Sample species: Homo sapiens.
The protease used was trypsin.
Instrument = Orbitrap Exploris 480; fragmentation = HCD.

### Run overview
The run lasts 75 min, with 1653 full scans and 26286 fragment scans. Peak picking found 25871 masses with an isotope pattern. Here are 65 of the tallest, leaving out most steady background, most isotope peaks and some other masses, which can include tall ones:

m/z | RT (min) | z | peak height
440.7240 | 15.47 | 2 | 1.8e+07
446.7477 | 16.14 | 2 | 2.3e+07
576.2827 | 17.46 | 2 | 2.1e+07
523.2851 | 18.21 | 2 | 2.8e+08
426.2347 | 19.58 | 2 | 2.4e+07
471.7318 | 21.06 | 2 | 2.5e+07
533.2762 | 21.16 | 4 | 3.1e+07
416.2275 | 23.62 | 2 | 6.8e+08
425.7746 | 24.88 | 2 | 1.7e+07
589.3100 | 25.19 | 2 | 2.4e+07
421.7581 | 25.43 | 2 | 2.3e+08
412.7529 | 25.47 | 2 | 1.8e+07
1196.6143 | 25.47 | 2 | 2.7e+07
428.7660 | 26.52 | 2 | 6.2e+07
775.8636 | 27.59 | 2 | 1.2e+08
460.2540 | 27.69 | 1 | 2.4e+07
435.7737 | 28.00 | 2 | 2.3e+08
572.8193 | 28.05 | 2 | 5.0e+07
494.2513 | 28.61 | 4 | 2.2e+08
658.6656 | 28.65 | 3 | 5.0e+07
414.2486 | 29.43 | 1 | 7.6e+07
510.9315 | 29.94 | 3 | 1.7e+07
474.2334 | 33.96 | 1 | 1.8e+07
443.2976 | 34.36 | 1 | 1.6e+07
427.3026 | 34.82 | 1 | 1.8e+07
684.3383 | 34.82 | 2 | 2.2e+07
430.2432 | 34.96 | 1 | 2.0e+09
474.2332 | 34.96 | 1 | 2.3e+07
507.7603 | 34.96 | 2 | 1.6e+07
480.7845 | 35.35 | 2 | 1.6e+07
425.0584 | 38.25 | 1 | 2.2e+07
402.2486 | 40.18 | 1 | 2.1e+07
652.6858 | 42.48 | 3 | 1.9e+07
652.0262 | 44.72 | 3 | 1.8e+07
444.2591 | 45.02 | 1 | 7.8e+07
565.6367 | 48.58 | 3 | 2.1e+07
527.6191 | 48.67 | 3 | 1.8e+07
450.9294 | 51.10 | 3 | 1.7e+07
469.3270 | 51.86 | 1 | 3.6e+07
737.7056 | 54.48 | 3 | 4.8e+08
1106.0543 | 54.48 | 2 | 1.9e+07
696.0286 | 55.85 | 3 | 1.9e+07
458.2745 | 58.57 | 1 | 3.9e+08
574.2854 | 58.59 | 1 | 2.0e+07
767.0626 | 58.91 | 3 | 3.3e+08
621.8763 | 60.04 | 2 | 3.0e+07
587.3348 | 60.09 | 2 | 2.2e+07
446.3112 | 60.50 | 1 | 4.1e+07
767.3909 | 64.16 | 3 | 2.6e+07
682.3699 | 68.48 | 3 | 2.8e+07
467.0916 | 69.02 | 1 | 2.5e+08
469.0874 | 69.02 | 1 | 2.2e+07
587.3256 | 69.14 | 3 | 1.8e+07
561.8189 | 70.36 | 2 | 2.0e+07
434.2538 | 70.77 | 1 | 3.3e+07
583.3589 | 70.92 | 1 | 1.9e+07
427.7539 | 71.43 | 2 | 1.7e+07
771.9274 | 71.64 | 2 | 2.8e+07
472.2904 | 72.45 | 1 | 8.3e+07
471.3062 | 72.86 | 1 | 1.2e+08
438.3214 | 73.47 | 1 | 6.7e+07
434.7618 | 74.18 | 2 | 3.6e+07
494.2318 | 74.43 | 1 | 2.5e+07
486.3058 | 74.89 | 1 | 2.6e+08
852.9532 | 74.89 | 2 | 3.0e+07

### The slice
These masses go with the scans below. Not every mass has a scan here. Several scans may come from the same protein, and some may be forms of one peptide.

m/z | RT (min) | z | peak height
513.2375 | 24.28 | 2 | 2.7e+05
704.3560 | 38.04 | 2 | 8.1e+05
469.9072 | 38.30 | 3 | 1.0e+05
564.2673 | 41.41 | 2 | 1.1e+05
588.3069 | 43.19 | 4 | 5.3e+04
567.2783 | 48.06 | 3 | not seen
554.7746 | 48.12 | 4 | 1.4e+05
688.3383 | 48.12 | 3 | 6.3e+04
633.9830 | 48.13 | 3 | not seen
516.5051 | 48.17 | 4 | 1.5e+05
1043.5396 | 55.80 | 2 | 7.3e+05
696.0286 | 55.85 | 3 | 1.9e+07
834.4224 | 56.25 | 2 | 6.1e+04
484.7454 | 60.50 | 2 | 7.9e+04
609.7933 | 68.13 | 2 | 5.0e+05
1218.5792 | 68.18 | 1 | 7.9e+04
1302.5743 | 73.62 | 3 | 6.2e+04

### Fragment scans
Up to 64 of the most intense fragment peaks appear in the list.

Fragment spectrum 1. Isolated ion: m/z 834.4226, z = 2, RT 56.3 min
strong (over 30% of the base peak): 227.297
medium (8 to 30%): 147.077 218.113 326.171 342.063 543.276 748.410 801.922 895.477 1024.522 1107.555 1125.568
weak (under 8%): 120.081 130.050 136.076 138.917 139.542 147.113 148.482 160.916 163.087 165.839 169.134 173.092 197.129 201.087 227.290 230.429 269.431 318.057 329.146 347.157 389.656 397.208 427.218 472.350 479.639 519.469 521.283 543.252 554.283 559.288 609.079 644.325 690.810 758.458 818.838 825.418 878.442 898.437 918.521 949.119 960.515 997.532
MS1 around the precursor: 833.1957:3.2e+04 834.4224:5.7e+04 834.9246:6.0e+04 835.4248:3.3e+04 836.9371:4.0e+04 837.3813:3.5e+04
Top hit: NAVHVNLFETPVEAQ (99%)
What each peak is:
- y1, 147.077
- y2, 218.113
- y3, 347.157
- y5, 543.276
- y6, 644.325
- b5, 521.283
- b7, 748.410
- b8, 895.477
- b9, 1024.522
- b10, 1125.568
- y1-NH3, 130.050
- y2-NH3, 201.087
- y3-H2O, 329.146
- b10-H2O, 1107.555
- b10-H2O²⁺, 554.283
- parent-H2O²⁺, 825.418
- int(PV-CO), 169.134
- int(PV), 197.129
- int(PVE), 326.171
- int(PVEA), 397.208
- int(ETPV), 427.218
- immonium F, 120.081

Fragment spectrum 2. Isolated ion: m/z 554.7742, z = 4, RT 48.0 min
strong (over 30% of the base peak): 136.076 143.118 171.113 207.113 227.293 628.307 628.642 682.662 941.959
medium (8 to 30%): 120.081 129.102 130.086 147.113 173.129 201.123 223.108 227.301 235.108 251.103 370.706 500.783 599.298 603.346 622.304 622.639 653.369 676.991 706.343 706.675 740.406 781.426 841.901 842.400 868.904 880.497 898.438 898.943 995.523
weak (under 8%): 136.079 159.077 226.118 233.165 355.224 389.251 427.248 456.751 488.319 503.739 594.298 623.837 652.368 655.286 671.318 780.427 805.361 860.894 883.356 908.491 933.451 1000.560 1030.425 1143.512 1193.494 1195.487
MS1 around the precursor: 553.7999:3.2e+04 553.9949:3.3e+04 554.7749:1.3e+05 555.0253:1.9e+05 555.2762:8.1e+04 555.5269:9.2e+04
Top hit: VAYSLN(-nh3)GHEFDFIHDVNKK (70%)
What each peak is:
- y1, 147.113
- y3, 389.251
- y4, 488.319
- y5, 603.346
- y6, 740.406
- y6²⁺, 370.706
- y7²⁺, 427.248
- y8, 1000.560
- y8²⁺, 500.783
- y14²⁺, 841.901
- y15²⁺, 898.438
- y15³⁺, 599.298
- y16²⁺, 941.959
- y16³⁺, 628.307
- y17³⁺, 682.662
- y18³⁺, 706.343
- b2, 171.113
- y1-H2O, 129.102
- y1-NH3, 130.086
- y16-NH3²⁺, 933.451
- a2, 143.118
- int(SL-CO), 173.129
- int(SL), 201.123
- int(AY-CO), 207.113
- int(YS-CO), 223.108
- int(AY), 235.108
- int(YS), 251.103
- immonium F, 120.081
- immonium Y, 136.076
- y16³⁺ M+1, 628.642
- y18³⁺ M+1, 706.675
- y14²⁺ M+1, 842.400
- y15²⁺ M+1, 898.943

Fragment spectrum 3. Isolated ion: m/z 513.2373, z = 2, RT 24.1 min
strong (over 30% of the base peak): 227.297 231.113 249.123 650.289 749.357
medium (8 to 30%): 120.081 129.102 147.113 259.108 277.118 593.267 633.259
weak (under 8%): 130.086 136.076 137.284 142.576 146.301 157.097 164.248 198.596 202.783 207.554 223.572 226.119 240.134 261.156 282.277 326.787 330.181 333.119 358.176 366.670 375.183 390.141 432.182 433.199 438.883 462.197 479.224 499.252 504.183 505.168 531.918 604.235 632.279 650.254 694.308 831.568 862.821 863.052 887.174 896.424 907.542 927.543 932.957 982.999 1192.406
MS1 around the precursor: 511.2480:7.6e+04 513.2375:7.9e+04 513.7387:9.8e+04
Top hit: EFVGNW(diox)NK (90%)
What each peak is:
- y1, 147.113
- y2, 261.156
- y3, 479.224
- y4, 593.267
- y5, 650.289
- y6, 749.357
- y6²⁺, 375.183
- y7, 896.424
- b2, 277.118
- y1-H2O, 129.102
- y1-NH3, 130.086
- y3-NH3, 462.197
- y5-NH3, 633.259
- y6-NH3²⁺, 366.670
- b2-H2O, 259.108
- b3-H2O, 358.176
- a2, 249.123
- int(VG), 157.097
- int(NW(diox)), 333.119
- int(GNW(diox)), 390.141
- int(GNW(diox)N), 504.183
- immonium F, 120.081

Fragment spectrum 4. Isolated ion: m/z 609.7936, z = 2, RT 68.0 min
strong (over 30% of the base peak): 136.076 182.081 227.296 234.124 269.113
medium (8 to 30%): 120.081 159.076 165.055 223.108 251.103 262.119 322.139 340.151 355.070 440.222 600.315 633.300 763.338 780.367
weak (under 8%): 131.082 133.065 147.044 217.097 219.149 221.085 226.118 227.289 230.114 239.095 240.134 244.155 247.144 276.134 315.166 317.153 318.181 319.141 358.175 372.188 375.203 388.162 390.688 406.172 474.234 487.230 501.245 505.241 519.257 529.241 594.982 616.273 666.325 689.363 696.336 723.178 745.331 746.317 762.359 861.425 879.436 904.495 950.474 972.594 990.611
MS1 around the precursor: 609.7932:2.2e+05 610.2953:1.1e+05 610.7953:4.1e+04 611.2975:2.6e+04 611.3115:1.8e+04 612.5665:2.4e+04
Top hit: NFGSVQFVASY (99%)
What each peak is:
- y1, 182.081
- y2, 269.113
- y3, 340.151
- b2, 262.119
- b3, 319.141
- b4, 406.172
- b5, 505.241
- b6, 633.300
- b7, 780.367
- b8, 879.436
- b9, 950.474
- y2-H2O, 251.103
- y3-H2O, 322.139
- y6-H2O, 696.336
- b4-H2O, 388.162
- b5-H2O, 487.230
- b6-NH3, 616.273
- b7-H2O, 762.359
- b7-NH3, 763.338
- b8-H2O, 861.425
- a2, 234.124
- int(AS-CO), 131.082
- int(AS), 159.076
- int(FV-CO), 219.149
- int(FV), 247.144
- int(QF), 276.134
- int(SVQ), 315.166
- int(FVA), 318.181
- int(GSVQ), 372.188
- int(VQF), 375.203
- immonium F, 120.081
- immonium Y, 136.076

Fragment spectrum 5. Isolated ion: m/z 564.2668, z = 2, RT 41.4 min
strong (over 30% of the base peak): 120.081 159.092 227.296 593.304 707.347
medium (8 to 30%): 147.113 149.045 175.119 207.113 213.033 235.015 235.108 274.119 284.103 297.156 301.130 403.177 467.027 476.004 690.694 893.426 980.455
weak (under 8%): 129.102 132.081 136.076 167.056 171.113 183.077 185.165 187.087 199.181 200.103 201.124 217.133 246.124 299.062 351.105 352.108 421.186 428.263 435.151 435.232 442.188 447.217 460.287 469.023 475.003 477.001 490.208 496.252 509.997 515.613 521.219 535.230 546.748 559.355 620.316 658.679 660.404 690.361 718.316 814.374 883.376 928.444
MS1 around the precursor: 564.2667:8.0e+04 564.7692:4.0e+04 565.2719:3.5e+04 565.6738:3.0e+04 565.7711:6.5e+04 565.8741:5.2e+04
Top hit: FSWNPSYAR (99%)
What each peak is:
- y1, 175.119
- y4, 496.252
- y5, 593.304
- y5²⁺, 297.156
- y6, 707.347
- y7, 893.426
- y7²⁺, 447.217
- y8, 980.455
- b2, 235.108
- b3, 421.186
- b4, 535.230
- b3-H2O, 403.177
- a2, 207.113
- int(SW-CO), 246.124
- int(SW), 274.119
- int(WN), 301.130
- immonium F, 120.081
- immonium Y, 136.076
- immonium W, 159.092

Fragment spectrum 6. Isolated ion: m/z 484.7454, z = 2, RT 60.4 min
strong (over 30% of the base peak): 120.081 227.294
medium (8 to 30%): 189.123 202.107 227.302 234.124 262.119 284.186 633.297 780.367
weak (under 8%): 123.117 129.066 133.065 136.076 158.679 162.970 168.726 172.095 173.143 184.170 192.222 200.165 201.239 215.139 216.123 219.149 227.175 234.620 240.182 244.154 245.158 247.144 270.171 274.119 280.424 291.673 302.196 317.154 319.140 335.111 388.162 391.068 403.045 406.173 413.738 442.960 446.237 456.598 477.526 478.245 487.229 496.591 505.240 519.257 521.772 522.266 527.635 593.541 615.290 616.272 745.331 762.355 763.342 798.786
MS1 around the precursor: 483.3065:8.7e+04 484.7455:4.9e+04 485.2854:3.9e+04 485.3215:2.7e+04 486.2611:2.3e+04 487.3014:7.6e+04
Relative to scan 4, the neutral mass is about 250.10 Da lighter. Recurring here: that scan's b2, b3, b4, b5, b6 and b7.
Top hit: NFGSVQFVA (99%)
What each peak is:
- y2, 189.123
- b2, 262.119
- b3, 319.140
- b4, 406.173
- b5, 505.240
- b6, 633.297
- b7, 780.367
- y4-H2O, 446.237
- b4-H2O, 388.162
- b5-H2O, 487.229
- b6-H2O, 615.290
- b6-NH3, 616.272
- b7-H2O, 762.355
- b7-NH3, 763.342
- a2, 234.124
- immonium F, 120.081

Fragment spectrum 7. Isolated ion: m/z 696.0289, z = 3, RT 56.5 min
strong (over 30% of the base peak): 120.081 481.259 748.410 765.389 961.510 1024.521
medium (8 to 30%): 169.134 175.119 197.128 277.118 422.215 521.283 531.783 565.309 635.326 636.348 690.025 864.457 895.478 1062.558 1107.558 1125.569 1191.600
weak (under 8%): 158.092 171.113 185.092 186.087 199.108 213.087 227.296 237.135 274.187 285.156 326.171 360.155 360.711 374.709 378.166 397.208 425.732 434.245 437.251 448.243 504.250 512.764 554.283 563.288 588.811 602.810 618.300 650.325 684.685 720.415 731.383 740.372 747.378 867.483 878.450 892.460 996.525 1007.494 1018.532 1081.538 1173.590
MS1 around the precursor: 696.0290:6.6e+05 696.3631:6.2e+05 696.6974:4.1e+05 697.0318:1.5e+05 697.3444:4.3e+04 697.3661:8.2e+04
Compared with scan 1, the neutral mass is about 418.23 Da heavier. Shared peaks include that scan's b5, b7, b8, b9 and b10. Moved by the same mass: that scan's y1 to 565.309 (y4 here), y2 to 636.348 (y5 here), y3 to 765.389 (y6 here), y5 to 961.510 (y8 here), y6 to 1062.558 (y9 here).
Top hit: NAVHVNLFETPVEAQYVR (99%)
What each peak is:
- y1, 175.119
- y2, 274.187
- y3, 437.251
- y4, 565.309
- y5, 636.348
- y6, 765.389
- y7, 864.457
- y8, 961.510
- y8²⁺, 481.259
- y9, 1062.558
- y9²⁺, 531.783
- y10, 1191.600
- b2, 186.087
- b3, 285.156
- b4, 422.215
- b5, 521.283
- b6, 635.326
- b7, 748.410
- b7²⁺, 374.709
- b8, 895.478
- b8²⁺, 448.243
- b9, 1024.521
- b9²⁺, 512.764
- b10, 1125.569
- b10²⁺, 563.288
- y6-H2O, 747.378
- y10-H2O, 1173.590
- y15-H2O²⁺, 892.460
- b6-NH3, 618.300
- b7-NH3, 731.383
- b8-NH3, 878.450
- b9-NH3, 1007.494
- b10-H2O, 1107.558
- b10-H2O²⁺, 554.283
- b11-H2O²⁺, 602.810
- a2, 158.092
- a7, 720.415
- a8, 867.483
- a9, 996.525
- parent-H2O³⁺, 690.025
- int(PV-CO), 169.134
- int(AV), 171.113
- int(PV), 197.128
- int(TP), 199.108
- int(VH), 237.135
- int(FE), 277.118
- int(PVE), 326.171
- int(FET-H2O), 360.155
- int(FET), 378.166
- int(PVEA), 397.208
- immonium F, 120.081

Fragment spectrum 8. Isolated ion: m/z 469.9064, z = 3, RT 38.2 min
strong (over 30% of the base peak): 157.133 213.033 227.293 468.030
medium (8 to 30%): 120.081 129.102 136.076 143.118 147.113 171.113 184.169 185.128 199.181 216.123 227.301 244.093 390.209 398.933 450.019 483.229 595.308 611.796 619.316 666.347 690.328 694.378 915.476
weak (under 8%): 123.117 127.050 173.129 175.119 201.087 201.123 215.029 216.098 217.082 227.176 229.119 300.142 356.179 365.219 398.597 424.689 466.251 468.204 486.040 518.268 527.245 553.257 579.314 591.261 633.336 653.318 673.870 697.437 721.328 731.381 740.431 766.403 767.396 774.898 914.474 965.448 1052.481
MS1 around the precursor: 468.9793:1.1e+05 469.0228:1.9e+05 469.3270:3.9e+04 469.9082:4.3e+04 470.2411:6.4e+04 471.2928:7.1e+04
Top hit: M(ox)WVTGVVTQGASR (90%)
What each peak is:
- y1, 175.119
- y4, 390.209
- y5, 518.268
- y6, 619.316
- b5, 591.261
- b6, 690.328

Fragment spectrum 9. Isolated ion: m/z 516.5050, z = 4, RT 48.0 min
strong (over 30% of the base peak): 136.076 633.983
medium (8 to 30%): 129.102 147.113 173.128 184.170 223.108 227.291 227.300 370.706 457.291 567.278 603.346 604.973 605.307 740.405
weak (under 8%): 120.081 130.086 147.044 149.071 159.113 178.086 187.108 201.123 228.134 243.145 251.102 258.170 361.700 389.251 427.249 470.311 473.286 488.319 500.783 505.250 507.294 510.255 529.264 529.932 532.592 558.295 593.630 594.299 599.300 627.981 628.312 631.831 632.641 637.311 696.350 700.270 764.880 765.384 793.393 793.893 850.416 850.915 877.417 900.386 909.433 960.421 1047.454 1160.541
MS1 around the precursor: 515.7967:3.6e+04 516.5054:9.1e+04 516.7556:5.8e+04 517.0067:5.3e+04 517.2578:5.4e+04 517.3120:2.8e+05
Top hit: YSLNGHEFDFIHDVNKK (99%)
What each peak is:
- y1, 147.113
- y3, 389.251
- y4, 488.319
- y5, 603.346
- y6, 740.405
- y6²⁺, 370.706
- y7²⁺, 427.249
- y8²⁺, 500.783
- y9²⁺, 558.295
- y10²⁺, 631.831
- y11²⁺, 696.350
- y12²⁺, 764.880
- y12³⁺, 510.255
- y13²⁺, 793.393
- y13³⁺, 529.264
- y14²⁺, 850.416
- y14³⁺, 567.278
- y15³⁺, 604.973
- y16³⁺, 633.983
- b2, 251.102
- y1-H2O, 129.102
- y1-NH3, 130.086
- y4-H2O, 470.311
- y6-H2O²⁺, 361.700
- a2, 223.108
- int(SL-CO), 173.128
- int(SL), 201.123
- int(LN), 228.134
- int(NK), 243.145
- immonium F, 120.081
- immonium Y, 136.076
- y15³⁺ M+1, 605.307
- y12²⁺ M+1, 765.384
- y13²⁺ M+1, 793.893
- y14²⁺ M+1, 850.915

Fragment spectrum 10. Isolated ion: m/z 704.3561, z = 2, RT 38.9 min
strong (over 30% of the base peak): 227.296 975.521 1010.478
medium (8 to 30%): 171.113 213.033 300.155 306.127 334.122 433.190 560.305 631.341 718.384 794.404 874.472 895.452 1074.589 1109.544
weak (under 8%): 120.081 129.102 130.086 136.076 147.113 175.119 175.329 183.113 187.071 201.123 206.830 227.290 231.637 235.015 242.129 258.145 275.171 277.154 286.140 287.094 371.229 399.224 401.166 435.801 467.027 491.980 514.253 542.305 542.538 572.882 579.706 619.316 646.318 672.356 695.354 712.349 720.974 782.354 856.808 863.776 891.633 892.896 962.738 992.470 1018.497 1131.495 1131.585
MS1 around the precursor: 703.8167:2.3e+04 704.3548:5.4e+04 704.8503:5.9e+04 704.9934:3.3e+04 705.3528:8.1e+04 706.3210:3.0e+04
Top hit: LGEVNTYAGDLQK (90%)
What each peak is:
- y1, 147.113
- y2, 275.171
- y5, 560.305
- y6, 631.341
- y7, 794.404
- y8, 895.452
- b2, 171.113
- b3, 300.155
- b4, 399.224
- y1-H2O, 129.102
- y1-NH3, 130.086
- y2-NH3, 258.145
- y3-NH3, 371.229
- y9-NH3, 992.470
- parent-H2O²⁺, 695.354
- int(GEV), 286.140
- immonium Y, 136.076

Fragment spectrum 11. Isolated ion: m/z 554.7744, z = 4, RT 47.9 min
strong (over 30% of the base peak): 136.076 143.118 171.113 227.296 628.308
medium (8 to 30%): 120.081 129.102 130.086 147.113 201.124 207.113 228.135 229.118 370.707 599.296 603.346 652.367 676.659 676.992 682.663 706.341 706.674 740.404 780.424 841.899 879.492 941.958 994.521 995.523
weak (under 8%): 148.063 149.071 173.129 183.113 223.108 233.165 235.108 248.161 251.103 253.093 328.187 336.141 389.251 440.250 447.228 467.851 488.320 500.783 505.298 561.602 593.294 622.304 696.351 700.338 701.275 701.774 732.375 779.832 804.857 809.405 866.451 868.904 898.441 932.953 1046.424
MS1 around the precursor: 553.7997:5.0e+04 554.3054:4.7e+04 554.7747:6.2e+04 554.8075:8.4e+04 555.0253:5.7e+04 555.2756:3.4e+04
Compared with scan 9, this peptide measures about 153.08 Da heavier. Recurring here: that scan's y1, y3, y4, y5, y6, y6²⁺, y8²⁺ and y11²⁺.
Top hit: VAYSLN(-nh3)GHEFDFIHDVNKK (70%)
What each peak is:
- y1, 147.113
- y3, 389.251
- y4, 488.320
- y5, 603.346
- y6, 740.404
- y6²⁺, 370.707
- y8²⁺, 500.783
- y11²⁺, 696.351
- y14²⁺, 841.899
- y14³⁺, 561.602
- y15²⁺, 898.441
- y15³⁺, 599.296
- y16²⁺, 941.958
- y16³⁺, 628.308
- y17³⁺, 682.663
- y18³⁺, 706.341
- b2, 171.113
- y1-H2O, 129.102
- y1-NH3, 130.086
- y16-H2O²⁺, 932.953
- a2, 143.118
- int(SL-CO), 173.129
- int(SL-H2O), 183.113
- int(SL), 201.124
- int(AY-CO), 207.113
- int(YS-CO), 223.108
- int(AY), 235.108
- int(YS), 251.103
- int(HD), 253.093
- immonium F, 120.081
- immonium Y, 136.076
- y18³⁺ M+1, 706.674

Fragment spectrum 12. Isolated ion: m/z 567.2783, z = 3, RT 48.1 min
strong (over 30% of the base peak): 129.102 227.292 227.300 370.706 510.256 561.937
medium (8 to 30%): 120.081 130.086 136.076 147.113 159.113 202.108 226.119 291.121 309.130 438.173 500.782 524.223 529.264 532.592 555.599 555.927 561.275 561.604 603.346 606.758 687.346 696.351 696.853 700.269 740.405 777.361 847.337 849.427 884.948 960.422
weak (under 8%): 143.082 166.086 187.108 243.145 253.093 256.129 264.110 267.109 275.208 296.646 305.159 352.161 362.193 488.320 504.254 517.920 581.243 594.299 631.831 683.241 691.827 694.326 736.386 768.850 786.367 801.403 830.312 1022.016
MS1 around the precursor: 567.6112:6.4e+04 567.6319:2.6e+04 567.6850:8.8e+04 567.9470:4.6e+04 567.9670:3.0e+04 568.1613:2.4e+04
Against scan 9, the neutral mass is about 363.18 Da lighter. Recurring here: scan 9's y5, y6, y6²⁺, y8²⁺, y10²⁺, y11²⁺, y12³⁺ and y13³⁺.
Top hit: NGHEFDFIHDVNKK (99%)
What each peak is:
- y1, 147.113
- y2, 275.208
- y4, 488.320
- y5, 603.346
- y6, 740.405
- y6²⁺, 370.706
- y8²⁺, 500.782
- y10²⁺, 631.831
- y11²⁺, 696.351
- y12³⁺, 510.256
- y13³⁺, 529.264
- b3, 309.130
- b4, 438.173
- b6, 700.269
- b7, 847.337
- b8, 960.422
- b10²⁺, 606.758
- b13²⁺, 777.361
- y1-H2O, 129.102
- y1-NH3, 130.086
- y6-NH3²⁺, 362.193
- y11-H2O²⁺, 687.346
- b3-H2O, 291.121
- b6-NH3, 683.241
- b7-NH3, 830.312
- b13-NH3²⁺, 768.850
- parent-H2O³⁺, 561.275
- parent-NH3³⁺, 561.604
- int(HDV), 352.161
- immonium F, 120.081
- parent-NH3³⁺ M+1, 561.937
- y11²⁺ M+1, 696.853

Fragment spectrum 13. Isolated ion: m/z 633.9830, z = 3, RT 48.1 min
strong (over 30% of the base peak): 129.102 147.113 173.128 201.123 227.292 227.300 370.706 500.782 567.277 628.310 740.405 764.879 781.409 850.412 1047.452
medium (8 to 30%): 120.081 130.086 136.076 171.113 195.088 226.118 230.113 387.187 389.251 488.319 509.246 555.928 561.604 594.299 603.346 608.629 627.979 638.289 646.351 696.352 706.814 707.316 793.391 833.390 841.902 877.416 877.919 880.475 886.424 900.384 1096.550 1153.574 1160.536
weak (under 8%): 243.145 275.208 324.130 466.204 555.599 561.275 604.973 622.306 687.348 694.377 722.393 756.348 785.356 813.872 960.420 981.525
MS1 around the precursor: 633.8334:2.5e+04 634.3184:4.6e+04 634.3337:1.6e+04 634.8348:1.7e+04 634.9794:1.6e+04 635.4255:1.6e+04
Relative to scan 9, this peptide measures about 163.06 Da lighter. Shared peaks include scan 9's y6²⁺, y8²⁺, y11²⁺, y12²⁺, y13²⁺, y14²⁺, y14³⁺ and y15³⁺.
Top hit: SLNGHEFDFIHDVNKK (99%)
What each peak is:
- y1, 147.113
- y2, 275.208
- y3, 389.251
- y4, 488.319
- y5, 603.346
- y6, 740.405
- y6²⁺, 370.706
- y8²⁺, 500.782
- y11²⁺, 696.352
- y12²⁺, 764.879
- y13²⁺, 793.391
- y14²⁺, 850.412
- y14³⁺, 567.277
- y15³⁺, 604.973
- b2, 201.123
- b5, 509.246
- b6, 638.289
- b7, 785.356
- b8, 900.384
- b9, 1047.452
- b10, 1160.536
- b12²⁺, 706.814
- b13²⁺, 756.348
- b15²⁺, 877.416
- y1-H2O, 129.102
- y1-NH3, 130.086
- y6-H2O, 722.393
- y11-H2O²⁺, 687.348
- y14-NH3²⁺, 841.902
- a2, 173.128
- parent-H2O³⁺, 627.979
- parent-NH3³⁺, 628.310
- int(GH), 195.088
- int(NK), 243.145
- int(GHE), 324.130
- int(HDVN), 466.204
- immonium F, 120.081
- b12²⁺ M+1, 707.316
- b15²⁺ M+1, 877.919

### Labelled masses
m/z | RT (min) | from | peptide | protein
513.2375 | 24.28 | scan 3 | EFVGNW(diox)NK | MFGE8
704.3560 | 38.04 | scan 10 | LGEVNTYAGDLQK | APOA4
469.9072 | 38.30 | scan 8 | M(ox)WVTGVVTQGASR | MFGE8
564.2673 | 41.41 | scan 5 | FSWNPSYAR | MFGE8
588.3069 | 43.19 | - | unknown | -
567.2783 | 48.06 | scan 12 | NGHEFDFIHDVNKK | MFGE8
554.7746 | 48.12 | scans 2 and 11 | VAYSLN(-nh3)GHEFDFIHDVNKK (uncertain) | MFGE8, if the peptide is right
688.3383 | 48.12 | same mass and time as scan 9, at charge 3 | YSLNGHEFDFIHDVNKK | MFGE8
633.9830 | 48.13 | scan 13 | SLNGHEFDFIHDVNKK | MFGE8
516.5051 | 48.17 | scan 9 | YSLNGHEFDFIHDVNKK | MFGE8
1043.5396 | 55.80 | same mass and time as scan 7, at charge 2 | NAVHVNLFETPVEAQYVR | MFGE8
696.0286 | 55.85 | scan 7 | NAVHVNLFETPVEAQYVR | MFGE8
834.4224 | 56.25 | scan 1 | NAVHVNLFETPVEAQ | MFGE8
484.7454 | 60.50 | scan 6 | NFGSVQFVA | MFGE8
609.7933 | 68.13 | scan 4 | NFGSVQFVASY | MFGE8
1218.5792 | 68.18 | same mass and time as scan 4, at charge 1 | NFGSVQFVASY | MFGE8
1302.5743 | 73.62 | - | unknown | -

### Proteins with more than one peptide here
- Scans 1, 3, 4, 5, 6, 7, 8, 9, 12 and 13: 10 peptides of Lactadherin (MFGE8, Q08431). These scans cover residues 136-148, 162-178, 181-206, 260-268 and 309-319 of its 387 residues. Scans 2 and 11 may belong here too.